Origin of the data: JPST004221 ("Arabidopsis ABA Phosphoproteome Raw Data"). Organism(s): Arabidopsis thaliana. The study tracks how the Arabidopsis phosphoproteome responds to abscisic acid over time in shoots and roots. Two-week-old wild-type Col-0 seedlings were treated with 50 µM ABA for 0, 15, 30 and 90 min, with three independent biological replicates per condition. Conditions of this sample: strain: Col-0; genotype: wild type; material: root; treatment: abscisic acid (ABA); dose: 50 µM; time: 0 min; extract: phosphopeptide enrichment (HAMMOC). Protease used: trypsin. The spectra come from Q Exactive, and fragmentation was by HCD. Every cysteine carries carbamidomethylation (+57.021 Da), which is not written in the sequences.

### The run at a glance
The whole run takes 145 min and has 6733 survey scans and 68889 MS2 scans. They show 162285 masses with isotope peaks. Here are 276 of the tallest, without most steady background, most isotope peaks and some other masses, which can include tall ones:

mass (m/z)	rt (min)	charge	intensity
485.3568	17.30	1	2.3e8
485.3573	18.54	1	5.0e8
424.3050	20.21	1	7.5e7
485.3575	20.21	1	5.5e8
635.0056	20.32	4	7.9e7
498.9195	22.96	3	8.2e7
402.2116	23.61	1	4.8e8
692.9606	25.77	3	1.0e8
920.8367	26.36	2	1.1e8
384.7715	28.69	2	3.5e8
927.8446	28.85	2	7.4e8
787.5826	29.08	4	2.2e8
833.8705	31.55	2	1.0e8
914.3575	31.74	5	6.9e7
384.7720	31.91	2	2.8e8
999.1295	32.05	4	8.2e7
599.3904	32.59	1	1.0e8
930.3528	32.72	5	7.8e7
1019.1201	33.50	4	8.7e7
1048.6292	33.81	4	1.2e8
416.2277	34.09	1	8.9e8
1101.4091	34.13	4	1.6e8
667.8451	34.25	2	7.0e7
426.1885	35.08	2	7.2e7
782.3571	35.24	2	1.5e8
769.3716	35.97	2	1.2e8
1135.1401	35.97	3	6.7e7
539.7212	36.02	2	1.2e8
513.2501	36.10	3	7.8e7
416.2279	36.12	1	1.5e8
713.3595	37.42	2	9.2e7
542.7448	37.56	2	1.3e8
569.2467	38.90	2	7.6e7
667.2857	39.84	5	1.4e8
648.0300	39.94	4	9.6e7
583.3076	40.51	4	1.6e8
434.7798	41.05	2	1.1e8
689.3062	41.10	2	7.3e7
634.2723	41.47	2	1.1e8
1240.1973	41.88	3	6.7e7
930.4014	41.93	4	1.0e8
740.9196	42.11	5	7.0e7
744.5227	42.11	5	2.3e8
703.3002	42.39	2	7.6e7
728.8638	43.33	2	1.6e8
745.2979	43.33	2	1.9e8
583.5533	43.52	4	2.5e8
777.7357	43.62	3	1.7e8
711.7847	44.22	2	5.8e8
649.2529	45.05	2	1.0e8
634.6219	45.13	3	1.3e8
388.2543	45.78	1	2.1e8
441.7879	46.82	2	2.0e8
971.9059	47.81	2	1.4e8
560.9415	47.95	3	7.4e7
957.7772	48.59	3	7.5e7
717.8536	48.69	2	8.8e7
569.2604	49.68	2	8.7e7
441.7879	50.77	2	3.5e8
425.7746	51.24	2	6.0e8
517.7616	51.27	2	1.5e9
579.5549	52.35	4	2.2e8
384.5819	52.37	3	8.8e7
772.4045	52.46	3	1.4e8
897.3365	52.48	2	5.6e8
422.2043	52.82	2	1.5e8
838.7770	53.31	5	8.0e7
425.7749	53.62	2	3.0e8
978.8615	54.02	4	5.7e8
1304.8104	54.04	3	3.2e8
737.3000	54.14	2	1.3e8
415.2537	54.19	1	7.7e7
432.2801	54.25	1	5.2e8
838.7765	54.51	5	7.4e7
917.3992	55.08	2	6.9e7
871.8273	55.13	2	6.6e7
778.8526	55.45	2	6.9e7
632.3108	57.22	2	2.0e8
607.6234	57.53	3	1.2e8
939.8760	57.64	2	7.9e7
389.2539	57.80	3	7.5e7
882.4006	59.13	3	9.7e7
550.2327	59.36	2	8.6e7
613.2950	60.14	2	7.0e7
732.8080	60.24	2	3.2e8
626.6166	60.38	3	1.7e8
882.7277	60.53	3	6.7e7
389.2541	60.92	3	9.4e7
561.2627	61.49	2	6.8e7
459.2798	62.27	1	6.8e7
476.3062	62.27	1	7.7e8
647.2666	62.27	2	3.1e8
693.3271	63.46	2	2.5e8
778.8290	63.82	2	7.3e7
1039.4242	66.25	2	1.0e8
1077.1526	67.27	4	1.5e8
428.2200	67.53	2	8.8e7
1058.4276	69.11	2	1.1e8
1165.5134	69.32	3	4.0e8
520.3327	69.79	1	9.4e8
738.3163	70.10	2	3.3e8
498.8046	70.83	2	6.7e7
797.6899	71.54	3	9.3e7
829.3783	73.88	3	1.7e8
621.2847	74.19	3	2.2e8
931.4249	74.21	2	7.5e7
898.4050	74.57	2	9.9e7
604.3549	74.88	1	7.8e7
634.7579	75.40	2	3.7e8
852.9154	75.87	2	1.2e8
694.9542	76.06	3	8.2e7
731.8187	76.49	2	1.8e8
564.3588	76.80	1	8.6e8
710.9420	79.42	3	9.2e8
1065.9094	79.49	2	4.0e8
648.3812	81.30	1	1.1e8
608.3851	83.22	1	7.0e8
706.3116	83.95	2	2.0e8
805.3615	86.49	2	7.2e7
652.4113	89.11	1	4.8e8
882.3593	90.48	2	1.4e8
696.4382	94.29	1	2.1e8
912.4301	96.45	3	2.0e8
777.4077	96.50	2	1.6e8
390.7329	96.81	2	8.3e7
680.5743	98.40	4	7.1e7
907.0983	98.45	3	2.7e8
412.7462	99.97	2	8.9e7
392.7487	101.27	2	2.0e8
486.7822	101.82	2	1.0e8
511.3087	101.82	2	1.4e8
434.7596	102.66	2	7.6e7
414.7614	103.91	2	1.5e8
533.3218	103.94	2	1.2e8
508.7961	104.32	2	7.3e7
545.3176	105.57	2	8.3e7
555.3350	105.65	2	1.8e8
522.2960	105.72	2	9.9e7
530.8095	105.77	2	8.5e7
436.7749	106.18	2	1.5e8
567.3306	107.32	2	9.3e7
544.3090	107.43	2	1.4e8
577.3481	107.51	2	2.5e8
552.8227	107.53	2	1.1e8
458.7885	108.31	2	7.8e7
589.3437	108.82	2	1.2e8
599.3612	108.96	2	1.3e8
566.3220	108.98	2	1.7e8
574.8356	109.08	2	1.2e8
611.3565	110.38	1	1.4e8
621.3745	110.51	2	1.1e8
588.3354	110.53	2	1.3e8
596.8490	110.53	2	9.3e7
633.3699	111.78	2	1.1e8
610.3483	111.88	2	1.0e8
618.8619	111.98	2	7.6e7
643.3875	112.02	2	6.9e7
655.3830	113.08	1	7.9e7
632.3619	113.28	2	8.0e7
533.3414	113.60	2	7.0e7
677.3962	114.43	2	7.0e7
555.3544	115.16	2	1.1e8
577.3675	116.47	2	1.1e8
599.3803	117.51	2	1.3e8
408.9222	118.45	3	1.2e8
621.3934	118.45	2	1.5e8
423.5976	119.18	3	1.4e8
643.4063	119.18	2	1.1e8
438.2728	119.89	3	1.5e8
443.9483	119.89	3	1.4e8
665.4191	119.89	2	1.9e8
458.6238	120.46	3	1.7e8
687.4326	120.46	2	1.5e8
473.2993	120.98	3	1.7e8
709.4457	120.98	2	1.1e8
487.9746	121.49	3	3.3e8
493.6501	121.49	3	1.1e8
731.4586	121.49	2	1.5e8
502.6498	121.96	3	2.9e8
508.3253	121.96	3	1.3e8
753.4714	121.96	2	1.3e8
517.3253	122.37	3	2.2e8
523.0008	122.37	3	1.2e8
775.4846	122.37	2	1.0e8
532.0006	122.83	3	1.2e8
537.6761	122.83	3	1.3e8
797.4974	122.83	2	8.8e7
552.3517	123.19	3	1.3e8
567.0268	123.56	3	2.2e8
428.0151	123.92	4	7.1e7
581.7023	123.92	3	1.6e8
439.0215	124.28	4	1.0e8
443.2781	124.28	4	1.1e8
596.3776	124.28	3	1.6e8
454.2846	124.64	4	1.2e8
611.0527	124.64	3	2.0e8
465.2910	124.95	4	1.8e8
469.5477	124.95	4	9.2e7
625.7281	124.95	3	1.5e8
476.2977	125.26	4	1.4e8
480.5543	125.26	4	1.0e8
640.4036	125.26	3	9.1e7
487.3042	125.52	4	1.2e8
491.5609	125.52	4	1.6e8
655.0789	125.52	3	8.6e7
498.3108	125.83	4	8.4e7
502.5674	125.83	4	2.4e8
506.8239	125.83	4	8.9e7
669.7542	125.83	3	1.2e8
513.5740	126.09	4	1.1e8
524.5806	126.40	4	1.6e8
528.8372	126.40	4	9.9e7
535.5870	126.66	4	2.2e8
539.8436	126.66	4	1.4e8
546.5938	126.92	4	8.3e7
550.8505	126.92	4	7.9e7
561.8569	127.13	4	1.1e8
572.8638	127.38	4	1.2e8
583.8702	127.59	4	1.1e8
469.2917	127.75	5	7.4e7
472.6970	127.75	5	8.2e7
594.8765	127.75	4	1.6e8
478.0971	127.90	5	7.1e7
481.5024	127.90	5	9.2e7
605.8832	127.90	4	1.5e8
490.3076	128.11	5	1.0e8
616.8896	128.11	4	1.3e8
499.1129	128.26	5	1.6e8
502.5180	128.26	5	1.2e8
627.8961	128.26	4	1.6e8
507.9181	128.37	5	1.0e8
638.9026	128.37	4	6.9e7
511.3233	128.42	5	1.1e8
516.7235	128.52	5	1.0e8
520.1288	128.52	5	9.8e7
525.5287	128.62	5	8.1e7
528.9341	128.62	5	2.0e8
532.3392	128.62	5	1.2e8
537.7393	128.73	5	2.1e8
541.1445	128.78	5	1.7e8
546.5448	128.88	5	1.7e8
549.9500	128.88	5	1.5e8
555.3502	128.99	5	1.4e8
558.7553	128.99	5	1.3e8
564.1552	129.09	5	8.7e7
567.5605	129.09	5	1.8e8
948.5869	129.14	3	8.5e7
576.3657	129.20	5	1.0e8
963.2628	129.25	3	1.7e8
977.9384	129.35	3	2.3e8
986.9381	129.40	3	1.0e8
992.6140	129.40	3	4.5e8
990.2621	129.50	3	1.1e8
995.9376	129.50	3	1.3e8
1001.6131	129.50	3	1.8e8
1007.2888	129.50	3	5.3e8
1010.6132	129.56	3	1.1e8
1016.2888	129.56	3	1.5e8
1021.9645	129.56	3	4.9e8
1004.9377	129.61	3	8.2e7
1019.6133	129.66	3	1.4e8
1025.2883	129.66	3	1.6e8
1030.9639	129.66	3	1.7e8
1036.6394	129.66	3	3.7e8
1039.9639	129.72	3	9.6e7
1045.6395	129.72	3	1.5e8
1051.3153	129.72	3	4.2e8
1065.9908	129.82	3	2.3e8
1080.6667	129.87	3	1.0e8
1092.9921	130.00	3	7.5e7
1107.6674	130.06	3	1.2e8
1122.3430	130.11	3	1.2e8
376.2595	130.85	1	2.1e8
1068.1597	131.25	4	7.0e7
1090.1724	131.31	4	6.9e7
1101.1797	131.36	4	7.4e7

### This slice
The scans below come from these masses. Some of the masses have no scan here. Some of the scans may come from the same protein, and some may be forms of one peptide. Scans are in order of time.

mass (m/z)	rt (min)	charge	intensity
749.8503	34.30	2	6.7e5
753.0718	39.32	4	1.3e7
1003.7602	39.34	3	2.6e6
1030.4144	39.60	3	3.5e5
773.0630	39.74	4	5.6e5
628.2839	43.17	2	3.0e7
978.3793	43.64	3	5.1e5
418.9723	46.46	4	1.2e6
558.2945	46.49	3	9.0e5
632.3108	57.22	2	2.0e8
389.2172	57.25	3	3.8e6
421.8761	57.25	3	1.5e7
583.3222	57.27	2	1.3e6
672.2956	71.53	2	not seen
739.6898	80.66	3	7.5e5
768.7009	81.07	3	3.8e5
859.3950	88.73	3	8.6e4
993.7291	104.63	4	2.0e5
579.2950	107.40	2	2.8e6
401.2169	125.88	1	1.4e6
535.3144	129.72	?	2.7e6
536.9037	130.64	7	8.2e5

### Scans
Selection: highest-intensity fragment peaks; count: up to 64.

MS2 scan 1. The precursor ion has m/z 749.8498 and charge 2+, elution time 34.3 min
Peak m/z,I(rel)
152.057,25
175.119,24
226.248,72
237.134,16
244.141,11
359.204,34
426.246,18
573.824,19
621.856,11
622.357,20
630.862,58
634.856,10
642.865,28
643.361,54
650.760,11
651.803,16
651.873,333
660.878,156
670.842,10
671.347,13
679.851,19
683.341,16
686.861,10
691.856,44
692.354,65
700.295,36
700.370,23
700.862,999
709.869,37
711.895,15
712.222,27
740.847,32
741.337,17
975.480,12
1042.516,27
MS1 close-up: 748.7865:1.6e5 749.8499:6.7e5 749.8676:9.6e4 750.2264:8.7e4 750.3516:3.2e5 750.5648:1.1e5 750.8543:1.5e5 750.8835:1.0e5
Fragment ions:
175.119	y1 +R
359.204	y3 +PS
975.480	y8
244.141	b2 +SR
426.246	b4-H3PO4
1042.516	b9-H3PO4
700.862	p-H3PO4²⁺
740.847	p-H2O²⁺
741.337	p-NH3²⁺
Match: SRS(+79.97)LPRPVS(+79.97)PSR
Certainty: favoured
Could also be: S(+79.97)RSLPRPVS(+79.97)PSR (outside chance)
Positional isomers that this scan does not fully resolve.
From: hypothetical protein (AT9943_LOCUS17619, A0A7G2F675)

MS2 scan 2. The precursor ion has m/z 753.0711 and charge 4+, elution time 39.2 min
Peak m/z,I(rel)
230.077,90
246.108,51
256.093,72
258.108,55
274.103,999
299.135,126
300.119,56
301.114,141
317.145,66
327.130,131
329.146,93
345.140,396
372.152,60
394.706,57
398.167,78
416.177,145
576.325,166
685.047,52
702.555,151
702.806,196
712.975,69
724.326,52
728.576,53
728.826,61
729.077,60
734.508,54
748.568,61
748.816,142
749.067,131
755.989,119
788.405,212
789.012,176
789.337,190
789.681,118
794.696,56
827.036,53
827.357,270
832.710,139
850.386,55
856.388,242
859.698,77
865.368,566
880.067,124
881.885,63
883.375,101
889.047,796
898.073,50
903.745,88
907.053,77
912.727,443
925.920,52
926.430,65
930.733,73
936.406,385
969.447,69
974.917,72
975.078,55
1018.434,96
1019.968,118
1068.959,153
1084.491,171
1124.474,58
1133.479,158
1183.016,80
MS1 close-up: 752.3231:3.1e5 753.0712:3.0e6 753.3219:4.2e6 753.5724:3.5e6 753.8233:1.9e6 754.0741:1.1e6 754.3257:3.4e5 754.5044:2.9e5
Fragment ions:
576.325	y4
788.405	y6 +PD
394.706	y6²⁺
881.885	y14²⁺
974.917	y16²⁺ +GE
1018.434	y17²⁺ +S
1068.959	y18²⁺ +T
712.975	y18³⁺
1133.479	y19²⁺ +E
755.989	y19³⁺
1183.016	y20²⁺ +V
789.012	y20³⁺
827.357	y21³⁺ +D
865.368	y22³⁺ +N
889.047	y23³⁺ +A
912.727	y24³⁺ +A
936.406	y25³⁺ +A
702.555	y25⁴⁺
274.103	b3 +SDA
345.140	b4 +A
416.177	b5 +A
969.447	y17-H3PO4²⁺
1019.968	y18-H3PO4²⁺
1084.491	y19-H3PO4²⁺
1124.474	y19-H2O²⁺
256.093	b3-H2O
327.130	b4-H2O
398.167	b5-H2O
246.108	a3
317.145	a4
728.576	p-H3PO4⁴⁺
748.568	p-H2O⁴⁺
748.816	p-NH3⁴⁺
230.077	internal-ND
258.108	internal-DAA
301.114	internal-AND
329.146	internal-NDV
372.152	internal-AAND
702.806	y25⁴⁺ isotope
728.826	p-H3PO4⁴⁺ isotope
729.077	p-H3PO4⁴⁺ 2nd isotope
749.067	p-NH3⁴⁺ isotope
Match: SDAAANDVETSGEHNRPDTSS(+79.97)PDWSKR
Certainty: favoured
Could also be: SDAAANDVETSGEHNRPDTS(+79.97)SPDWSKR (outside chance); SDAAANDVETSGEHNRPDT(+79.97)SSPDWSKR (outside chance)
Positional isomers that this scan does not fully resolve.
From: RNA-binding motif protein 25 (RBM25, Q8VY15)

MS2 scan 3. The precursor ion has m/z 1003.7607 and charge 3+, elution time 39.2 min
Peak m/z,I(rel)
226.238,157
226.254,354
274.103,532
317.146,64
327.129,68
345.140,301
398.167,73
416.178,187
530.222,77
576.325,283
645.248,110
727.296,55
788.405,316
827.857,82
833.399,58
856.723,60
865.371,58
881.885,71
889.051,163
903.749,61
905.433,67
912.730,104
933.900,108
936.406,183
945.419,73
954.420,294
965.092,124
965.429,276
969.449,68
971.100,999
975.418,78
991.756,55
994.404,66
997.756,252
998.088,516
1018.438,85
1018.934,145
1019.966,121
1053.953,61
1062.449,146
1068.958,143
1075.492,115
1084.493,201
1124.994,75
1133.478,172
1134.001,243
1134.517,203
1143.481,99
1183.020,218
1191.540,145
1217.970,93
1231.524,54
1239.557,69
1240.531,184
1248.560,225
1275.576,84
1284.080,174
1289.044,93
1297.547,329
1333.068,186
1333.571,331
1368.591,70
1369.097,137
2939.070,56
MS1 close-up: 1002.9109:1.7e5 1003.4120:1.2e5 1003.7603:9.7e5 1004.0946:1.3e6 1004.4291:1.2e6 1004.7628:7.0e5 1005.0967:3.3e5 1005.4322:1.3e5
Fragment ions:
576.325	y4
788.405	y6 +PD
1143.481	y9 +TSS(+79.97)
881.885	y14²⁺
1018.438	y17²⁺ +SGE
1068.958	y18²⁺ +T
1133.478	y19²⁺ +E
1183.020	y20²⁺ +V
1240.531	y21²⁺ +D
1297.547	y22²⁺ +N
1333.068	y23²⁺ +A
1368.591	y24²⁺ +A
912.730	y24³⁺
936.406	y25³⁺ +A
274.103	b3 +SDA
345.140	b4 +A
416.178	b5 +A
530.222	b6 +N
645.248	b7 +D
827.857	b16²⁺
933.900	b18²⁺ +PD
969.449	y17-H3PO4²⁺
1019.966	y18-H3PO4²⁺
1084.493	y19-H3PO4²⁺
1191.540	y21-H3PO4²⁺
1231.524	y21-H2O²⁺
1248.560	y22-H3PO4²⁺
1289.044	y22-NH3²⁺
1284.080	y23-H3PO4²⁺
327.129	b4-H2O
398.167	b5-H2O
727.296	b8-NH3
975.418	b19-H2O²⁺
1018.934	b20-H2O²⁺
1062.449	b21-H3PO4²⁺
1369.097	b26-H3PO4²⁺
317.146	a4
971.100	p-H3PO4³⁺
997.756	p-H2O³⁺
998.088	p-NH3³⁺
1333.571	y23²⁺ isotope
Match: SDAAANDVETSGEHNRPDTSS(+79.97)PDWSKR
Certainty: uncertain
Could also be: SDAAANDVETSGEHNRPDT(+79.97)SSPDWSKR (outside chance); SDAAANDVETSGEHNRPDTS(+79.97)SPDWSKR (outside chance)
Positional isomers that this scan does not fully resolve.
From: RNA-binding motif protein 25 (RBM25, Q8VY15)

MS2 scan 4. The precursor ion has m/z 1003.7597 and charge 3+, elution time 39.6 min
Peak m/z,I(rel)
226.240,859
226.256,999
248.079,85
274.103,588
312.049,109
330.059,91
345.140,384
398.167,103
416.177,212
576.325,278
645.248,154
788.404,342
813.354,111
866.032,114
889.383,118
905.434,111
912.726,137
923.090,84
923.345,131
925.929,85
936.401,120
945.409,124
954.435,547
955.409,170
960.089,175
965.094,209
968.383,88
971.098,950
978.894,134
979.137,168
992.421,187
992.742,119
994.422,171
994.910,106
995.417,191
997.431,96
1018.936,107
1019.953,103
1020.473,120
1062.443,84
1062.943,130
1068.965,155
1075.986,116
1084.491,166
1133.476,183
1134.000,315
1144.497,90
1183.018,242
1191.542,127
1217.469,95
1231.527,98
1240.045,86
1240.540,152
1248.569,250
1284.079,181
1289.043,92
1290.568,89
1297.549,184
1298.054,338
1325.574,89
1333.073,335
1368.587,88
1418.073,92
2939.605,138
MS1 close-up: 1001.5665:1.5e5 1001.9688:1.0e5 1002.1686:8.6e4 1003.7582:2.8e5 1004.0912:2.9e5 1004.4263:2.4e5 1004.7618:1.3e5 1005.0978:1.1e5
Fragment ions:
576.325	y4
788.404	y6 +PD
955.409	y7 +S(+79.97)
813.354	y13²⁺
1068.965	y18²⁺
1133.476	y19²⁺ +E
1183.018	y20²⁺ +V
1240.540	y21²⁺ +D
1297.549	y22²⁺ +N
1333.073	y23²⁺ +A
1368.587	y24²⁺ +A
912.726	y24³⁺
936.401	y25³⁺ +A
274.103	b3 +SDA
345.140	b4 +A
416.177	b5 +A
645.248	b7 +ND
1217.469	b23²⁺
1418.073	b26²⁺ +WSK
925.929	y16-H3PO4²⁺
1019.953	y18-H3PO4²⁺
1084.491	y19-H3PO4²⁺
1191.542	y21-H3PO4²⁺
1231.527	y21-H2O²⁺
1248.569	y22-H3PO4²⁺
1289.043	y22-NH3²⁺
1284.079	y23-H3PO4²⁺
398.167	b5-H2O
1018.936	b20-H2O²⁺
1062.443	b21-H3PO4²⁺
971.098	p-H3PO4³⁺
1062.943	b21-H3PO4²⁺ isotope
1298.054	y22²⁺ isotope
Match: SDAAANDVETSGEHNRPDTSS(+79.97)PDWSKR
Certainty: favoured
Could also be: SDAAANDVETSGEHNRPDTS(+79.97)SPDWSKR (outside chance); SDAAANDVETSGEHNRPDT(+79.97)SSPDWSKR (outside chance)
Positional isomers that this scan does not fully resolve.
From: RNA-binding motif protein 25 (RBM25, Q8VY15)

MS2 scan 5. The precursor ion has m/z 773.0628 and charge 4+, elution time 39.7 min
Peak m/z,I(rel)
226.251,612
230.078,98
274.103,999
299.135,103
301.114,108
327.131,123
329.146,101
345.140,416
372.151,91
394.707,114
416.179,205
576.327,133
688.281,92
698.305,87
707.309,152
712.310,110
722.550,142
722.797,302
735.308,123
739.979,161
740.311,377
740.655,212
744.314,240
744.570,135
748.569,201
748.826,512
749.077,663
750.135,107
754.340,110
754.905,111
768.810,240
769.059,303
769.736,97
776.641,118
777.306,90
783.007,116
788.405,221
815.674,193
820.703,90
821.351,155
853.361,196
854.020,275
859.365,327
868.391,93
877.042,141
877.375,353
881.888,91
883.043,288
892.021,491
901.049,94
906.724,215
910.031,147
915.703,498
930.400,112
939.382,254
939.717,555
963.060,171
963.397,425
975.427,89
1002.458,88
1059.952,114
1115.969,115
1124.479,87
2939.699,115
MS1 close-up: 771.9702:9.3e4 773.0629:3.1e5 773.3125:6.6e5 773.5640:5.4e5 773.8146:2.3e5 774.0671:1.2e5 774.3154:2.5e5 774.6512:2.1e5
Fragment ions:
576.327	y4
788.405	y6 +PD
394.707	y6²⁺
881.888	y14²⁺
815.674	y20³⁺
892.021	y22³⁺ +ND
915.703	y23³⁺ +A
939.382	y24³⁺ +A
963.060	y25³⁺ +A
722.550	y25⁴⁺
274.103	b3 +SDA
345.140	b4 +A
416.179	b5 +A
744.314	b8 +NDV
1059.952	y18-H3PO4²⁺
1124.479	y19-H3PO4²⁺
327.131	b4-H2O
748.569	p-H3PO4⁴⁺
768.810	p-NH3⁴⁺
301.114	internal-AND
329.146	internal-NDV
372.151	internal-AAND
722.797	y25⁴⁺ isotope
748.826	p-H3PO4⁴⁺ isotope
749.077	p-H3PO4⁴⁺ 2nd isotope
769.059	p-NH3⁴⁺ isotope
939.717	y24³⁺ isotope
963.397	y25³⁺ isotope
Match: SDAAANDVETS(+79.97)GEHNRPDTSS(+79.97)PDWSKR
Certainty: uncertain
Could also be: SDAAANDVET(+79.97)SGEHNRPDTSS(+79.97)PDWSKR (outside chance); SDAAANDVETS(+79.97)GEHNRPDTS(+79.97)SPDWSKR (outside chance); SDAAANDVET(+79.97)SGEHNRPDTS(+79.97)SPDWSKR (outside chance)
Positional isomers that this scan does not fully resolve.
From: RNA-binding motif protein 25 (RBM25, Q8VY15), if the peptide is right

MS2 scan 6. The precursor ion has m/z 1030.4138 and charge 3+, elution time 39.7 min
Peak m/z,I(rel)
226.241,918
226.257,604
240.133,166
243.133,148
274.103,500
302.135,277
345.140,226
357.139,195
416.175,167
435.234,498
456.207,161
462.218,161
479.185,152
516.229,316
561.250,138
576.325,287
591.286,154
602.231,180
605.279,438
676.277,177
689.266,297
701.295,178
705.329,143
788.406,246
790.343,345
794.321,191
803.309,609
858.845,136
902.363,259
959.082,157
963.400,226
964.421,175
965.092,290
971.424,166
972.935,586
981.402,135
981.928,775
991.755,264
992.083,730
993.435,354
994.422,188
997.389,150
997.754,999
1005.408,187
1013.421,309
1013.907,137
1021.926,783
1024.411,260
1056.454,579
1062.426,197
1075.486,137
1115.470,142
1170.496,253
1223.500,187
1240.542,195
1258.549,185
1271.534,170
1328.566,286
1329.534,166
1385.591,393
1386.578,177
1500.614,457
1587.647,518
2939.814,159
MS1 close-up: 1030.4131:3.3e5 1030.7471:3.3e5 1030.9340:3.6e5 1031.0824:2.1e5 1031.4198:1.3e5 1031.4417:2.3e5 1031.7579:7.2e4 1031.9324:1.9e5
Fragment ions:
576.325	y4
788.406	y6 +PD
274.103	b3 +SDA
345.140	b4 +A
416.175	b5 +A
997.754	p-H3PO4³⁺
1024.411	p-H2O³⁺
Match: SDAAANDVETSGEHNRPDTS(+79.97)S(+79.97)PDWSKR
Certainty: outside chance
Could also be: SDAAANDVETS(+79.97)GEHNRPDTSS(+79.97)PDWSKR (outside chance); SDAAANDVETSGEHNRPDT(+79.97)SS(+79.97)PDWSKR (outside chance); SDAAANDVET(+79.97)SGEHNRPDTSS(+79.97)PDWSKR (outside chance)
Positional isomers that this scan does not fully resolve.
From: RNA-binding motif protein 25 (RBM25, Q8VY15), if the peptide is right

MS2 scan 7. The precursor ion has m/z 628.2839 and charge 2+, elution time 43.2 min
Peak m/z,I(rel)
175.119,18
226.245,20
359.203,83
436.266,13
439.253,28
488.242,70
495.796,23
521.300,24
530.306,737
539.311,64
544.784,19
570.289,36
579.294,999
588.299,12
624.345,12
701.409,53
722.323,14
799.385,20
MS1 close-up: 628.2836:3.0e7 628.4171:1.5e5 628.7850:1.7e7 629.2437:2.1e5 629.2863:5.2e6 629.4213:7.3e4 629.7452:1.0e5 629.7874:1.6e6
Fragment ions:
175.119	y1 +R
359.203	y3 +PS
722.323	y6 +PVS(+79.97)
488.242	y8²⁺ +PR
544.784	y9²⁺ +L
624.345	y6-H3PO4
439.253	y8-H3PO4²⁺
495.796	y9-H3PO4²⁺
436.266	b4-H3PO4
799.385	b7-H3PO4
579.294	p-H3PO4²⁺
Match: S(+79.97)LPRPVS(+79.97)PSR
Certainty: secure
From: hypothetical protein (AT9943_LOCUS17619, A0A7G2F675)

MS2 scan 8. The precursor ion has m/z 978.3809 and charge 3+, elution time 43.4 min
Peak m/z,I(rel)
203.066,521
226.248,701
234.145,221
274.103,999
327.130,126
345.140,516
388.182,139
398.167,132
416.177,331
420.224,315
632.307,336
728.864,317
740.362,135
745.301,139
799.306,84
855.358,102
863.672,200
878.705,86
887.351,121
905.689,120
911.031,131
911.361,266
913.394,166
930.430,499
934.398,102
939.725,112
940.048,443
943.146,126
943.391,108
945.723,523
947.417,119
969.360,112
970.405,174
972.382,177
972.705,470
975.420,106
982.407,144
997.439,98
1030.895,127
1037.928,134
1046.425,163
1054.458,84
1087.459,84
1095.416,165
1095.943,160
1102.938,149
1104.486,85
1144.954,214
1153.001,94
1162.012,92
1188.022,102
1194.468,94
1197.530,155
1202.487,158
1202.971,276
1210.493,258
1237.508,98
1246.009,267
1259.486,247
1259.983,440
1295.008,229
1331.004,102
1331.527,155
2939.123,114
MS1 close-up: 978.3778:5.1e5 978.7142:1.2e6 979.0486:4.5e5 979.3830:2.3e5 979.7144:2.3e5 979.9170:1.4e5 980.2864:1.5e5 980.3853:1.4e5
Fragment ions:
234.145	y2 +SK
420.224	y3 +W
632.307	y5 +PD
799.306	y6 +S(+79.97)
1030.895	y17²⁺
1095.416	y18²⁺ +E
1144.954	y19²⁺ +V
1259.486	y21²⁺ +ND
1295.008	y22²⁺ +A
887.351	y23³⁺ +A
911.031	y24³⁺ +A
203.066	b2 +SD
274.103	b3 +A
345.140	b4 +A
416.177	b5 +A
969.360	y8-H3PO4
1046.425	y18-H3PO4²⁺
1095.943	y19-H3PO4²⁺
1210.493	y21-H3PO4²⁺
1246.009	y22-H3PO4²⁺
327.130	b4-H2O
398.167	b5-H2O
855.358	b9-H2O
975.420	b19-H3PO4²⁺
388.182	a5
945.723	p-H3PO4³⁺
972.382	p-H2O³⁺
972.705	p-NH3³⁺
911.361	y24³⁺ isotope
1259.983	y21²⁺ isotope
Match: SDAAANDVETSGEHNRPDT(+79.97)SS(+79.97)PDWSK
Certainty: uncertain
Could also be: SDAAANDVETSGEHNRPDTS(+79.97)S(+79.97)PDWSK (outside chance); SDAAANDVETS(+79.97)GEHNRPDTSS(+79.97)PDWSK (outside chance); SDAAANDVET(+79.97)SGEHNRPDTSS(+79.97)PDWSK (outside chance)
Positional isomers that this scan does not fully resolve.
From: RNA-binding motif protein 25 (RBM25, Q8VY15)

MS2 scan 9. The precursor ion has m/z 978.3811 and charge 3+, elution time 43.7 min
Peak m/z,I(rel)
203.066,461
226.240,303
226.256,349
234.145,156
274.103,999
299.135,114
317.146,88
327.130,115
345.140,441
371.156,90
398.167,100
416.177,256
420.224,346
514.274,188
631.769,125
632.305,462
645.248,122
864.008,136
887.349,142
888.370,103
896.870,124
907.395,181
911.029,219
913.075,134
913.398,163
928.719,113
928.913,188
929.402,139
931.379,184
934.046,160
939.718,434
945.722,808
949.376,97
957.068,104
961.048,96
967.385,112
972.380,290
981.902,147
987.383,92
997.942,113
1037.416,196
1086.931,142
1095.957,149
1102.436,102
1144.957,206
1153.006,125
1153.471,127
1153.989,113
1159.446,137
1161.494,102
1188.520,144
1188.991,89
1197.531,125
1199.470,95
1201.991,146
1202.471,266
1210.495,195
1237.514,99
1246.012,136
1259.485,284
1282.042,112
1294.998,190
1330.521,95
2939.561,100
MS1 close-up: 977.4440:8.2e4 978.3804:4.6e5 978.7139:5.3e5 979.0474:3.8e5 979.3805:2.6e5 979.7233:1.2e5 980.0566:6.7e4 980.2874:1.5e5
Fragment ions:
234.145	y2 +SK
420.224	y3 +W
632.305	y5 +PD
987.383	y8 +TSS(+79.97)
1199.470	y10 +PD
896.870	y15²⁺
1144.957	y19²⁺
1202.471	y20²⁺ +D
1259.485	y21²⁺ +N
1294.998	y22²⁺ +A
1330.521	y23²⁺ +A
887.349	y23³⁺
911.029	y24³⁺ +A
949.376	y25³⁺ +D
203.066	b2 +SD
274.103	b3 +A
345.140	b4 +A
416.177	b5 +A
645.248	b7 +ND
931.379	y16-H3PO4²⁺
981.902	y17-H3PO4²⁺
1095.957	y19-H3PO4²⁺
1153.471	y20-H3PO4²⁺
1210.495	y21-H3PO4²⁺
1246.012	y22-H3PO4²⁺
327.130	b4-H2O
398.167	b5-H2O
1102.436	b21-H3PO4²⁺
317.146	a4
945.722	p-H3PO4³⁺
972.380	p-H2O³⁺
Match: SDAAANDVETS(+79.97)GEHNRPDTSS(+79.97)PDWSK
Certainty: favoured
Could also be: SDAAANDVETS(+79.97)GEHNRPDTS(+79.97)SPDWSK (outside chance); SDAAANDVETS(+79.97)GEHNRPDT(+79.97)SSPDWSK (outside chance)
Positional isomers that this scan does not fully resolve.
From: RNA-binding motif protein 25 (RBM25, Q8VY15)

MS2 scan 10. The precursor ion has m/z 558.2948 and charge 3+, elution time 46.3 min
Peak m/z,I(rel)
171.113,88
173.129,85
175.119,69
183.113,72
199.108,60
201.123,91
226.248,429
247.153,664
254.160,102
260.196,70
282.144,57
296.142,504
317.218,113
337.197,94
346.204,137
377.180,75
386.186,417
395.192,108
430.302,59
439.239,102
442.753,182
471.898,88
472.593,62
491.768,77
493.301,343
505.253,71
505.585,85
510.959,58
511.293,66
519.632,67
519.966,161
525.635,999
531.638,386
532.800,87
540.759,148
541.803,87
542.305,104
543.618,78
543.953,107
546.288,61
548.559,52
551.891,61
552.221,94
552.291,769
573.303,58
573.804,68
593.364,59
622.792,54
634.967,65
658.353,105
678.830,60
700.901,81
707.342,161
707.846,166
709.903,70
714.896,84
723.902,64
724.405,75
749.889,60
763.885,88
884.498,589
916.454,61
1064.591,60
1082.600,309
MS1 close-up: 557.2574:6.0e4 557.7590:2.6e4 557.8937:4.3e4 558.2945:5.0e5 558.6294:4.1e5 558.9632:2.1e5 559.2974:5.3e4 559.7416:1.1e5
Fragment ions:
260.196	y2 +LK
317.218	y3 +G
430.302	y4 +L
593.364	y5 +Y
884.498	y8 +PGH
442.753	y8²⁺
1082.600	y10 +PT
541.803	y10²⁺
254.160	b2 +RP
296.142	b4²⁺ +RT(+79.97)
395.192	b6²⁺ +PT
540.759	b9²⁺ +PGH
678.830	b11²⁺ +YL
707.342	b12²⁺ +G
763.885	b13²⁺ +L
1064.591	y10-H2O
532.800	y10-H2O²⁺
709.903	y13-H3PO4²⁺
493.301	b4-H3PO4
247.153	b4-H3PO4²⁺
346.204	b6-H3PO4²⁺
386.186	b6-H2O²⁺
491.768	b9-H3PO4²⁺
573.303	b10-H3PO4²⁺
658.353	b12-H3PO4²⁺
714.896	b13-H3PO4²⁺
525.635	p-H3PO4³⁺
552.291	p-H2O³⁺
171.113	internal-LG
199.108	internal-PT
542.305	y10²⁺ isotope
573.804	b10-H3PO4²⁺ isotope
707.846	b12²⁺ isotope
Match: RPRT(+79.97)PTPGHYLGLK
Certainty: secure
From: hypothetical protein (AT9943_LOCUS17619, A0A7G2F675)

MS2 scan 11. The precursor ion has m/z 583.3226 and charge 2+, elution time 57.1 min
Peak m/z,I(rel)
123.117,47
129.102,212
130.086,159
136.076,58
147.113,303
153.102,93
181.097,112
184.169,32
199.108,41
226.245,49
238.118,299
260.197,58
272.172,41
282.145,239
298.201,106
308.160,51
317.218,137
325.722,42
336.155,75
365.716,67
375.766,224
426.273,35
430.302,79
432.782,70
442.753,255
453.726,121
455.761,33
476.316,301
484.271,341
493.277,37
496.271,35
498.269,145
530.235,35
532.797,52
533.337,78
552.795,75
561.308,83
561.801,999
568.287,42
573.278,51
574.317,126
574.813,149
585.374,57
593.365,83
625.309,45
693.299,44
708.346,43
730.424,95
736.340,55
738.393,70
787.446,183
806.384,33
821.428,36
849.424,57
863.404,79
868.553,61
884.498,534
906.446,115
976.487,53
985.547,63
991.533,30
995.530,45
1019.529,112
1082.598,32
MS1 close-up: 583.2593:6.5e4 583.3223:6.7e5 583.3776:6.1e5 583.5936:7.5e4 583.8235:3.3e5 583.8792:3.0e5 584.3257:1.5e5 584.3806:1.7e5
Relative to scan 10, this peptide measures about 507.23 Da lighter. The peaks in common include that scan's y2, y3, y4, y5, y8, y8²⁺ and y10. Moved by the same mass, divided by the ion's charge: that scan's b12²⁺ to 453.726 (b9²⁺ here).
Fragment ions:
147.113	y1 +K
260.197	y2 +L
317.218	y3 +G
430.302	y4 +L
593.365	y5 +Y
730.424	y6 +H
365.716	y6²⁺
787.446	y7 +G
884.498	y8 +P
442.753	y8²⁺
985.547	y9 +T
493.277	y9²⁺
1082.598	y10 +P
181.097	b2 +T(-18.01)P
282.145	b3 +T
573.278	b6 +PGH
736.340	b7 +Y
849.424	b8 +L
906.446	b9 +G
453.726	b9²⁺
1019.529	b10 +L
129.102	y1-H2O
130.086	y1-NH3
484.271	y9-H2O²⁺
532.797	y10-H2O²⁺
153.102	a2
708.346	a7
821.428	a8
991.533	a10
574.317	p-H2O²⁺
574.813	p-NH3²⁺
199.108	internal-PT
568.287	internal-PGHYL
625.309	internal-PGHYLG
136.076	imm(Y)
Match: T(-18.01)PTPGHYLGLK
Certainty: favoured
Could also be: TPT(-18.01)PGHYLGLK (outside chance)
Positional isomers that this scan does not fully resolve.
From: hypothetical protein (AT9943_LOCUS17619, A0A7G2F675)

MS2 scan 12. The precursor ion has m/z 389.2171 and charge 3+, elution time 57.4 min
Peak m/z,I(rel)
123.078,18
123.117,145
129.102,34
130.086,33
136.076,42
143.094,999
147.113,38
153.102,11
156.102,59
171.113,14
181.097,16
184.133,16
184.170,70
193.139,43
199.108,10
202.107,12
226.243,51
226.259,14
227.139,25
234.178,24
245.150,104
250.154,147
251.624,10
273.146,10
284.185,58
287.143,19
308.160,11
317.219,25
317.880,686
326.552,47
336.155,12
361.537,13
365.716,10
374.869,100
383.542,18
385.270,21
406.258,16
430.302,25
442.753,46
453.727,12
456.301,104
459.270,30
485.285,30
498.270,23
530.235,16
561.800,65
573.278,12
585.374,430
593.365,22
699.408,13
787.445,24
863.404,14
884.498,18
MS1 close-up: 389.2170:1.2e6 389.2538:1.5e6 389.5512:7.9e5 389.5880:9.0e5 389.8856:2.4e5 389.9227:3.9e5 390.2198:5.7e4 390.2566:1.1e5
Fragment ions:
147.113	y1 +K
317.219	y3 +GL
430.302	y4 +L
593.365	y5 +Y
365.716	y6²⁺ +H
787.445	y7 +G
884.498	y8 +P
442.753	y8²⁺
199.108	b2 +TP
573.278	b6
287.143	b6²⁺
453.727	b9²⁺ +YLG
129.102	y1-H2O
130.086	y1-NH3
181.097	b2-H2O
171.113	a2
383.542	p-NH3³⁺
136.076	imm(Y)
Match: TPT(-18.01)PGHYLGLK
Certainty: outside chance
Could also be: T(-18.01)PTPGHYLGLK (outside chance)
Positional isomers that this scan does not fully resolve.
From: hypothetical protein (AT9943_LOCUS17619, A0A7G2F675), if the peptide is right

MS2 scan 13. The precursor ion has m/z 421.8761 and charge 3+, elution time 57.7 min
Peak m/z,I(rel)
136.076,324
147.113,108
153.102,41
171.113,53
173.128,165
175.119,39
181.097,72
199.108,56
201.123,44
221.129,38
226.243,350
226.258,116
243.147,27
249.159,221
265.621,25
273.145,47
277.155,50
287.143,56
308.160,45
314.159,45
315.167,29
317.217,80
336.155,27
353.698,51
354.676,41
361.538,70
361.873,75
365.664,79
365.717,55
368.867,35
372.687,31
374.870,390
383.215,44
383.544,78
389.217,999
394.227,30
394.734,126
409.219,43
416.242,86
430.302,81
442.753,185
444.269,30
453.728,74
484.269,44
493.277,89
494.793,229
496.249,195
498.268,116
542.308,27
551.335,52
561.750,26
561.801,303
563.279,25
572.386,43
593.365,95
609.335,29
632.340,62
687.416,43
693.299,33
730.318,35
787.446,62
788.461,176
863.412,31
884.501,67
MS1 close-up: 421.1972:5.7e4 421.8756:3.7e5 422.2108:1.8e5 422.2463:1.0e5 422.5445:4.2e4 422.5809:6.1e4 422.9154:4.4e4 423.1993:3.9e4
Compared with scan 10, the neutral mass is about 409.26 Da lighter. Recurring here: scan 10's y3, y4, y5, y8 and y8²⁺.
Fragment ions:
147.113	y1 +K
317.217	y3 +GL
430.302	y4 +L
593.365	y5 +Y
365.717	y6²⁺ +H
787.446	y7 +G
394.227	y7²⁺
884.501	y8 +P
442.753	y8²⁺
493.277	y9²⁺ +T
361.538	y10³⁺ +P
484.269	y9-H2O²⁺
181.097	b2-H3PO4
287.143	b6-H3PO4²⁺
453.728	b9-H3PO4²⁺
389.217	p-H3PO4³⁺
136.076	imm(Y)
361.873	y10³⁺ isotope
Match: T(+79.97)PTPGHYLGLK
Certainty: favoured
Could also be: TPT(+79.97)PGHYLGLK (outside chance)
Positional isomers that this scan does not fully resolve.
From: hypothetical protein (AT9943_LOCUS17619, A0A7G2F675)

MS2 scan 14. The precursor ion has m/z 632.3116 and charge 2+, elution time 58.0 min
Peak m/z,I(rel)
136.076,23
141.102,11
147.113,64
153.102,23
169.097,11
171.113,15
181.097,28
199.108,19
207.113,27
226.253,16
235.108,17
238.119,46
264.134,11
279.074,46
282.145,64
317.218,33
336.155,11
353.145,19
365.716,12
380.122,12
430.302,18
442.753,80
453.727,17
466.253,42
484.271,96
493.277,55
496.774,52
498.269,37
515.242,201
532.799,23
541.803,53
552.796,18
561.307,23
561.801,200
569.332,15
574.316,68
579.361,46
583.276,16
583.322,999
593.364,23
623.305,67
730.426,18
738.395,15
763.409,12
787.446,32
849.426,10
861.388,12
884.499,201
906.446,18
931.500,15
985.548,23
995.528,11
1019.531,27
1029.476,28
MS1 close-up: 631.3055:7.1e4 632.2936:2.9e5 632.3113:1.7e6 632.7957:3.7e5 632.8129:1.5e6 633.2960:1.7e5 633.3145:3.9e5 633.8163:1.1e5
Relative to scan 10, the neutral mass is about 409.25 Da lighter. Shared peaks include scan 10's y3, y4, y5, y8, y8²⁺ and y10²⁺.
Fragment ions:
147.113	y1 +K
317.218	y3 +GL
430.302	y4 +L
593.364	y5 +Y
730.426	y6 +H
365.716	y6²⁺
787.446	y7 +G
884.499	y8 +P
442.753	y8²⁺
985.548	y9 +T
493.277	y9²⁺
541.803	y10²⁺ +P
279.074	b2 +T(+79.97)P
380.122	b3 +T
484.271	y9-H2O²⁺
532.799	y10-H2O²⁺
181.097	b2-H3PO4
282.145	b3-H3PO4
849.426	b8-H3PO4
906.446	b9-H3PO4
453.727	b9-H3PO4²⁺
1019.531	b10-H3PO4
583.322	p-H3PO4²⁺
623.305	p-H2O²⁺
171.113	internal-LG
199.108	internal-PT
136.076	imm(Y)
Match: T(+79.97)PTPGHYLGLK
Certainty: secure
From: hypothetical protein (AT9943_LOCUS17619, A0A7G2F675)

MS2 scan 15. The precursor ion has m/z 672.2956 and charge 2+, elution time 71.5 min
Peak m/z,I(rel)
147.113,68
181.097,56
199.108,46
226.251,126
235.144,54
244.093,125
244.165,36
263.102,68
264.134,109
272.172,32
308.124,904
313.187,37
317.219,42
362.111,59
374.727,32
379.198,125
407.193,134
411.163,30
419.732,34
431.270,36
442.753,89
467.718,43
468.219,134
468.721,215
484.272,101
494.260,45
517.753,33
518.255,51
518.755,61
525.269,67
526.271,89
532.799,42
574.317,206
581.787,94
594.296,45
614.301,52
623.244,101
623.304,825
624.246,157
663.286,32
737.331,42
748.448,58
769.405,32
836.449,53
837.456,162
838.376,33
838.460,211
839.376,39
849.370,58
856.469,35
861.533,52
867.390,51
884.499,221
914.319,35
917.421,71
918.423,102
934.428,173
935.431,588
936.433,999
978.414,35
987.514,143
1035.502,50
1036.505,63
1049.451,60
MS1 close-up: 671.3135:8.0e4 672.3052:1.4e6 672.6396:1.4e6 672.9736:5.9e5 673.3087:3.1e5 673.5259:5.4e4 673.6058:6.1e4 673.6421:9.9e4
Against scan 14, the neutral mass is about 79.97 Da heavier. The peaks in common include scan 14's y1, y3, y8 and y8²⁺. Shifted by that mass, divided by the ion's charge: that scan's y10²⁺ to 581.787.
Fragment ions:
147.113	y1 +K
317.219	y3 +GL
884.499	y8
442.753	y8²⁺
581.787	y10²⁺ +PT(+79.97)
484.272	y9-H3PO4²⁺
532.799	y10-H3PO4²⁺
181.097	b2-H3PO4
362.111	b3-H3PO4
623.304	p-H3PO4²⁺
663.286	p-H2O²⁺
Match: T(+79.97)PT(+79.97)PGHYLGLK
Certainty: secure
From: hypothetical protein (AT9943_LOCUS17619, A0A7G2F675)

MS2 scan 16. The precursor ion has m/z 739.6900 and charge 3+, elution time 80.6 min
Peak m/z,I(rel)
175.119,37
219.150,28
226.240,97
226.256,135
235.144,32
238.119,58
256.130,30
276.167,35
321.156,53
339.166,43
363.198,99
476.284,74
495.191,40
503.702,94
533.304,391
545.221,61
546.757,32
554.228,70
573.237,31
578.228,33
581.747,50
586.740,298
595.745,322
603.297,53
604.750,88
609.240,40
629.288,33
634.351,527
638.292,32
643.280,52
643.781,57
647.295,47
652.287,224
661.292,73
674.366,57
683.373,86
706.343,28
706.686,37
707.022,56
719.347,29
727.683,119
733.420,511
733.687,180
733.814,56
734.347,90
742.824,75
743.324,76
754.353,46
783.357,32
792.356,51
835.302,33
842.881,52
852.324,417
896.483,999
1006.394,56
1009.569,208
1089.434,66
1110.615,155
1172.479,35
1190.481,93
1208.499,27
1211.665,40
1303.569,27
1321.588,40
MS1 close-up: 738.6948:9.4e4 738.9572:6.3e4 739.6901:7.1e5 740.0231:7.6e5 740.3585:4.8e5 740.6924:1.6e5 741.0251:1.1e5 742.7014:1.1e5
Fragment ions:
175.119	y1 +R
276.167	y2 +T
363.198	y3 +S
476.284	y4 +L
533.304	y5 +G
634.351	y6 +T
733.420	y7 +V
896.483	y8 +Y
1009.569	y9 +L
1110.615	y10 +T
1211.665	y11 +T
683.373	y13²⁺ +PG
609.240	b5
852.324	b7 +EN
1006.394	b9 +PG
503.702	b9²⁺
554.228	b10²⁺ +T
1208.499	b11 +T
604.750	b11²⁺
1321.588	b12 +L
661.292	b12²⁺
742.824	b13²⁺ +Y
792.356	b14²⁺ +V
842.881	b15²⁺ +T
674.366	y13-H2O²⁺
754.353	b7-H3PO4
835.302	b7-NH3
495.191	b9-NH3²⁺
1089.434	b10-H2O
545.221	b10-H2O²⁺
1190.481	b11-H2O
595.745	b11-H2O²⁺
1303.569	b12-H2O
652.287	b12-H2O²⁺
733.814	b13-H2O²⁺
783.357	b14-H2O²⁺
733.687	p-H2O³⁺
238.119	internal-PGT-H2O
256.130	internal-PGT
743.324	b13²⁺ isotope
Match: GRS(+79.97)EVENPGTTLYVTGLSTR
Certainty: secure
From: hypothetical protein (AT9943_LOCUS17619, A0A7G2F675)

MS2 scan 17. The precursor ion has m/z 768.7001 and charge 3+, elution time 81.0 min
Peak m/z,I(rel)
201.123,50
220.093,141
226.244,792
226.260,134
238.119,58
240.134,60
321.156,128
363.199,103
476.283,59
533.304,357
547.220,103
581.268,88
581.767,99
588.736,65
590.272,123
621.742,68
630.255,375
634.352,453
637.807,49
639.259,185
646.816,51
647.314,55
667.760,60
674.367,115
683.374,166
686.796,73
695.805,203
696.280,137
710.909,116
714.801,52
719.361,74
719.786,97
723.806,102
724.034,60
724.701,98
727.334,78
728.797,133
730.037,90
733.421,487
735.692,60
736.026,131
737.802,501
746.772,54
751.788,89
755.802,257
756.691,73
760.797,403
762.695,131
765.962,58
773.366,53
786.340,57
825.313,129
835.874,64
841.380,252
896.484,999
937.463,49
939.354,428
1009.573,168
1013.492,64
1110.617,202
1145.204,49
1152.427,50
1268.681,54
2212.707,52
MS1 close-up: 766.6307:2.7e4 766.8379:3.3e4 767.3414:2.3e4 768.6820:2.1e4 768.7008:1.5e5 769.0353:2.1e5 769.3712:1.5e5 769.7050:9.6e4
Fragment ions:
363.199	y3 +STR
476.283	y4 +L
533.304	y5 +G
634.352	y6 +T
733.421	y7 +V
896.484	y8 +Y
1009.573	y9 +L
1110.617	y10 +T
1268.681	y12 +GT
683.374	y13²⁺ +P
825.313	b7
939.354	b8 +N
547.220	b10²⁺ +PG
786.340	b14²⁺
835.874	b15²⁺ +V
674.367	y13-H2O²⁺
727.334	b7-H3PO4
841.380	b8-H3PO4
588.736	b11-H2O²⁺
639.259	b12-H2O²⁺
695.805	b13-H2O²⁺
762.695	p-H2O³⁺
201.123	internal-VT
Match: SRGS(+79.97)EVENPGTTLYVTGLSTR
Certainty: uncertain
Could also be: S(+79.97)RGSEVENPGTTLYVTGLSTR (uncertain)
Positional isomers that this scan does not fully resolve.
From: a variant or close relative of hypothetical protein (AT9943_LOCUS17619, A0A7G2F675)

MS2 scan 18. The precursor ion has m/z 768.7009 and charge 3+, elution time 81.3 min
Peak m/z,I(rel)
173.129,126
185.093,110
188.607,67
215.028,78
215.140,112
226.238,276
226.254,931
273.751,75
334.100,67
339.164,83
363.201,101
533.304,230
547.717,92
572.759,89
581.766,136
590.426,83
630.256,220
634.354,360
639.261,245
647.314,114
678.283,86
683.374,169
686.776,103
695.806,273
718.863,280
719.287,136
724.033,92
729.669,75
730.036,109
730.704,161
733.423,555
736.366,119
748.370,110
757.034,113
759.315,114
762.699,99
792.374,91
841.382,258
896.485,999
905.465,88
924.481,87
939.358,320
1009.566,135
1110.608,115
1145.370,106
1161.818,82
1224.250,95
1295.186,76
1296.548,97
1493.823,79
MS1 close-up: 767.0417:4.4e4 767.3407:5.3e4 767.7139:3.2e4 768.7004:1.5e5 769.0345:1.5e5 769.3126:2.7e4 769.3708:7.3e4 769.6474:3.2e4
Fragment ions:
363.201	y3 +STR
533.304	y5 +GL
634.354	y6 +T
733.423	y7 +V
896.485	y8 +Y
1009.566	y9 +L
1110.608	y10 +T
683.374	y13²⁺ +PGT
939.358	b8
841.382	b8-H3PO4
639.261	b12-H2O²⁺
695.806	b13-H2O²⁺
762.699	p-H2O³⁺
215.140	internal-TL
Match: S(+79.97)RGSEVENPGTTLYVTGLSTR
Certainty: uncertain
Could also be: SRGS(+79.97)EVENPGTTLYVTGLSTR (outside chance)
Positional isomers that this scan does not fully resolve.
From: a variant or close relative of hypothetical protein (AT9943_LOCUS17619, A0A7G2F675)

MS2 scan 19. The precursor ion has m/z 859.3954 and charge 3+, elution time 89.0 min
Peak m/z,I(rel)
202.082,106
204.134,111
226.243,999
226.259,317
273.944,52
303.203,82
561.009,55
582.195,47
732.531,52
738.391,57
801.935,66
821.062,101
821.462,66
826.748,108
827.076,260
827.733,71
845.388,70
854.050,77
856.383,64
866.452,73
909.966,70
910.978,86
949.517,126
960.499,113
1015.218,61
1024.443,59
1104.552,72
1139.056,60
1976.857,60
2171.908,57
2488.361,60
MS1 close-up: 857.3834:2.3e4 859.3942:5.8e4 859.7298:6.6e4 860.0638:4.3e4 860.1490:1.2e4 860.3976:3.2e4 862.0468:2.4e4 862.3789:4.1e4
Fragment ions:
204.134	y2 +GK
303.203	y3 +V
821.462	y7
949.517	y8 +Q
801.935	y13²⁺
866.452	y14²⁺ +E
909.966	y15²⁺ +S
960.499	y16²⁺ +T
1104.552	y19²⁺ +SNS
202.082	b2 +SN
1139.056	y20-H3PO4²⁺
Match: SNS(+79.97)SNSTSEKPEWLQQYNLVGK
Certainty: uncertain
Could also be: SNSS(+79.97)NSTSEKPEWLQQYNLVGK (outside chance); SNSSNS(+79.97)TSEKPEWLQQYNLVGK (outside chance)
Positional isomers that this scan does not fully resolve.
From: Cyclin-dependent kinase E-1 (CDKE-1, Q84TI6)

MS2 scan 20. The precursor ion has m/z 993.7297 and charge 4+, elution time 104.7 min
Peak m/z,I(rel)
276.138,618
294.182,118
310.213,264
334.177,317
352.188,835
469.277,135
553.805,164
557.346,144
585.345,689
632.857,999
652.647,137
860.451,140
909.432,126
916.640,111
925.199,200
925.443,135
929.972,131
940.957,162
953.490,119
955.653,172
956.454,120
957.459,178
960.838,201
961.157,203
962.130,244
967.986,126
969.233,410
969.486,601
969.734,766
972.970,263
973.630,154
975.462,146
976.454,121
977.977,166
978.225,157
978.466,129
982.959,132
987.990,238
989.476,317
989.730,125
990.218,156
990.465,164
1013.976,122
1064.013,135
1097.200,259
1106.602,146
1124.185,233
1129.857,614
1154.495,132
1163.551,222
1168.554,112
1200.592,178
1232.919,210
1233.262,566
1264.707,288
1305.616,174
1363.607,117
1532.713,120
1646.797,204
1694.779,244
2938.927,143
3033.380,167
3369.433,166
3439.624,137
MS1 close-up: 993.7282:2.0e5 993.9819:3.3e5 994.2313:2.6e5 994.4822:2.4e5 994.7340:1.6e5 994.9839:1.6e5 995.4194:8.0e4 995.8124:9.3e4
Fragment ions:
1264.707	y12
632.857	y12²⁺
909.432	y18²⁺
1129.857	y32³⁺
1232.919	y35³⁺ +PLV
276.138	b2 +M(+15.99)K
585.345	b5 +PLV
860.451	y18-H3PO4²⁺
1305.616	b25-H3PO4²⁺
557.346	a5
969.233	p-H3PO4⁴⁺
989.476	p-NH3⁴⁺
310.213	internal-PLV
969.486	p-H3PO4⁴⁺ isotope
969.734	p-H3PO4⁴⁺ 2nd isotope
989.730	p-NH3⁴⁺ isotope
1233.262	y35³⁺ isotope
Match: M(+15.99)KPLVPIDYSTEEQEAVAHGGS(+79.97)GNTPPHLALAAEFAK
Certainty: outside chance
Could also be: M(+15.99)KPLVPIDYSTEEQEAVAHGGSGNT(+79.97)PPHLALAAEFAK (outside chance)
Positional isomers that this scan does not fully resolve.
From: RNA-binding motif protein 25 (RBM25, Q8VY15), if the peptide is right

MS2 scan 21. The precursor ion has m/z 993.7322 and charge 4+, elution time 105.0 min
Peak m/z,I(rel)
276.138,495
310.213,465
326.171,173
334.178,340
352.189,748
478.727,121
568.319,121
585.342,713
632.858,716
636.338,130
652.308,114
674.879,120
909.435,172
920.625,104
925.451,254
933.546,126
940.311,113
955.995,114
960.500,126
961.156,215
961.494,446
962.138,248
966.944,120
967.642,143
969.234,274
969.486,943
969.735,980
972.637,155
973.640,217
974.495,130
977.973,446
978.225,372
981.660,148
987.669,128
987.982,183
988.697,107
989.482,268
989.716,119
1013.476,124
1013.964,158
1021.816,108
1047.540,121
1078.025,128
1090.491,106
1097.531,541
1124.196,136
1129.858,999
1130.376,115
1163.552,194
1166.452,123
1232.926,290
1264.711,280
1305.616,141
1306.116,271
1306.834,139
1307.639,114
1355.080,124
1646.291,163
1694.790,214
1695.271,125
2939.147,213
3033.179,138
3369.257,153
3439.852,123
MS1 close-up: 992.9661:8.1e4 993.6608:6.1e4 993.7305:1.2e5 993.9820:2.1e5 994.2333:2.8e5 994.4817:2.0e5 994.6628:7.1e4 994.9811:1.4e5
Fragment ions:
636.338	y6
933.546	y9 +LAL
1264.711	y12 +PPH
632.858	y12²⁺
909.435	y18²⁺
977.973	y19²⁺ +H
652.308	y19³⁺
1013.476	y20²⁺ +A
1129.858	y32³⁺
1232.926	y35³⁺ +PLV
276.138	b2 +M(+15.99)K
585.342	b5 +PLV
1078.025	b19²⁺
674.879	y13-NH3²⁺
568.319	b5-NH3
1097.531	b20-H2O²⁺
1305.616	b25-H3PO4²⁺
969.234	p-H3PO4⁴⁺
989.482	p-NH3⁴⁺
310.213	internal-PLV
326.171	internal-PID
969.486	p-H3PO4⁴⁺ isotope
969.735	p-H3PO4⁴⁺ 2nd isotope
1306.116	b25-H3PO4²⁺ isotope
Match: M(+15.99)KPLVPIDYSTEEQEAVAHGGS(+79.97)GNTPPHLALAAEFAK
Certainty: outside chance
Could also be: M(+15.99)KPLVPIDYSTEEQEAVAHGGSGNT(+79.97)PPHLALAAEFAK (outside chance)
Positional isomers that this scan does not fully resolve.
From: RNA-binding motif protein 25 (RBM25, Q8VY15), if the peptide is right

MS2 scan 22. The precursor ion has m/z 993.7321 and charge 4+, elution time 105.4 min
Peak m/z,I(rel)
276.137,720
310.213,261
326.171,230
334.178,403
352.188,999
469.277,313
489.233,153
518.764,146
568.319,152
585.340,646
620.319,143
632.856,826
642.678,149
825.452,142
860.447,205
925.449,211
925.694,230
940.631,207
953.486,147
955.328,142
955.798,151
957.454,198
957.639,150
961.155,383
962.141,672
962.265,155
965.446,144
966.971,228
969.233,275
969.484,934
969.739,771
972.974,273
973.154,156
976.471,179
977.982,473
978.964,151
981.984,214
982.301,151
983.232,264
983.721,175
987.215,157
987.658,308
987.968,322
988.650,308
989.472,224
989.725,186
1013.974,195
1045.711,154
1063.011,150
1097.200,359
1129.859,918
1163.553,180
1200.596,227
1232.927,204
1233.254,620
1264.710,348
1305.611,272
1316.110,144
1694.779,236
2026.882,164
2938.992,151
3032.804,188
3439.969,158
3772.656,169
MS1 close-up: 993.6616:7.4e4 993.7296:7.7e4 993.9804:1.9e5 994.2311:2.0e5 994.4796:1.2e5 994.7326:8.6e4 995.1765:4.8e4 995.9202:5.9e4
Fragment ions:
1264.710	y12
632.856	y12²⁺
1063.011	y21²⁺
1129.859	y32³⁺
1232.927	y35³⁺ +PLV
276.137	b2 +M(+15.99)K
585.340	b5 +PLV
860.447	y18-H3PO4²⁺
568.319	b5-NH3
965.446	b17-NH3²⁺
1305.611	b25-H3PO4²⁺
969.233	p-H3PO4⁴⁺
989.472	p-NH3⁴⁺
310.213	internal-PLV
326.171	internal-PID
489.233	internal-PIDY
969.484	p-H3PO4⁴⁺ isotope
969.739	p-H3PO4⁴⁺ 2nd isotope
989.725	p-NH3⁴⁺ isotope
1233.254	y35³⁺ isotope
Match: M(+15.99)KPLVPIDYSTEEQEAVAHGGS(+79.97)GNTPPHLALAAEFAK
Certainty: outside chance
Could also be: M(+15.99)KPLVPIDYSTEEQEAVAHGGSGNT(+79.97)PPHLALAAEFAK (outside chance)
Positional isomers that this scan does not fully resolve.
From: RNA-binding motif protein 25 (RBM25, Q8VY15), if the peptide is right

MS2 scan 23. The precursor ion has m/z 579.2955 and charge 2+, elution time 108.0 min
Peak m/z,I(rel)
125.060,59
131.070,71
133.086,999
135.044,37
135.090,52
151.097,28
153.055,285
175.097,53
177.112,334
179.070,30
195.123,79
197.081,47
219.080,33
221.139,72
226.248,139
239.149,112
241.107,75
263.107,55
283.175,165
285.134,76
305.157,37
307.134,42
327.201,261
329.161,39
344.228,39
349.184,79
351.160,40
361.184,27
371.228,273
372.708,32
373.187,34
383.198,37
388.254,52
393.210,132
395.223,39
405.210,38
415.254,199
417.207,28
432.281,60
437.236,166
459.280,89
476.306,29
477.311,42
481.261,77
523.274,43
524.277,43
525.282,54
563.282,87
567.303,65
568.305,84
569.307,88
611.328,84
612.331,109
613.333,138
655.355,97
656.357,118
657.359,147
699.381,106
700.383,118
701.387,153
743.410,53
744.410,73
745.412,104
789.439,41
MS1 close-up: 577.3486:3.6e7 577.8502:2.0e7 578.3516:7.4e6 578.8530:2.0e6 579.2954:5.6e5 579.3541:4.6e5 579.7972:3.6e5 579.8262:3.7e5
Fragment ions: none made
Match: not identified

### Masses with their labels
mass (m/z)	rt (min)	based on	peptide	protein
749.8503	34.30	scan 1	SRS(+79.97)LPRPVS(+79.97)PSR (site uncertain)	hypothetical protein (A0A7G2F675)
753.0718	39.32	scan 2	SDAAANDVETSGEHNRPDTSS(+79.97)PDWSKR (site uncertain)	RBM25
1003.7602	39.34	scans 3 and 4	SDAAANDVETSGEHNRPDTSS(+79.97)PDWSKR (site uncertain)	RBM25
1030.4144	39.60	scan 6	SDAAANDVETSGEHNRPDTS(+79.97)S(+79.97)PDWSKR (only a guess)	RBM25, if the peptide is right
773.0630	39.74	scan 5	SDAAANDVETS(+79.97)GEHNRPDTSS(+79.97)PDWSKR (only a guess)	RBM25, if the peptide is right
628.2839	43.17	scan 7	S(+79.97)LPRPVS(+79.97)PSR	hypothetical protein (A0A7G2F675)
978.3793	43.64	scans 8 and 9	SDAAANDVETS(+79.97)GEHNRPDTSS(+79.97)PDWSK (site uncertain)	RBM25
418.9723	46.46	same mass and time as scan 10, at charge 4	RPRT(+79.97)PTPGHYLGLK	hypothetical protein (A0A7G2F675)
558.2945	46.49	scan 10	RPRT(+79.97)PTPGHYLGLK	hypothetical protein (A0A7G2F675)
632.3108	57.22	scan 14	T(+79.97)PTPGHYLGLK	hypothetical protein (A0A7G2F675)
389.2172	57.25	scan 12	TPT(-18.01)PGHYLGLK (only a guess)	hypothetical protein (A0A7G2F675), if the peptide is right
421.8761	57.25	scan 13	T(+79.97)PTPGHYLGLK (site uncertain)	hypothetical protein (A0A7G2F675)
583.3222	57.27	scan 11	T(-18.01)PTPGHYLGLK (site uncertain)	hypothetical protein (A0A7G2F675)
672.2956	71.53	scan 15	T(+79.97)PT(+79.97)PGHYLGLK	hypothetical protein (A0A7G2F675)
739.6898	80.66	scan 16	GRS(+79.97)EVENPGTTLYVTGLSTR	hypothetical protein (A0A7G2F675)
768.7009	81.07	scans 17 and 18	S(+79.97)RGSEVENPGTTLYVTGLSTR (site uncertain)	a variant or close relative of hypothetical protein (A0A7G2F675)
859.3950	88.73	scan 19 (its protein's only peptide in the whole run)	SNS(+79.97)SNSTSEKPEWLQQYNLVGK (site uncertain)	CDKE-1 (rests on one peptide)
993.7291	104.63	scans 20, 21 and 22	M(+15.99)KPLVPIDYSTEEQEAVAHGGS(+79.97)GNTPPHLALAAEFAK (only a guess)	RBM25, if the peptide is right
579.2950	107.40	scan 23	no label	-
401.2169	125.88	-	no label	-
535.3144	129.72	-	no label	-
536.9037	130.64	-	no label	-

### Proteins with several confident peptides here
- Scans 1, 7, 10, 11, 13, 14, 15, 16, 17 and 18: 6 peptides of hypothetical protein (AT9943_LOCUS17619, A0A7G2F675) or of its close relatives. Scan 12 may belong here too.
- Scans 2, 3, 4, 8 and 9: 2 peptides of RNA-binding motif protein 25 (RBM25, Q8VY15). These scans cover residues 407-433 of its 899 residues. Scans 5, 6, 20, 21 and 22 may belong here too.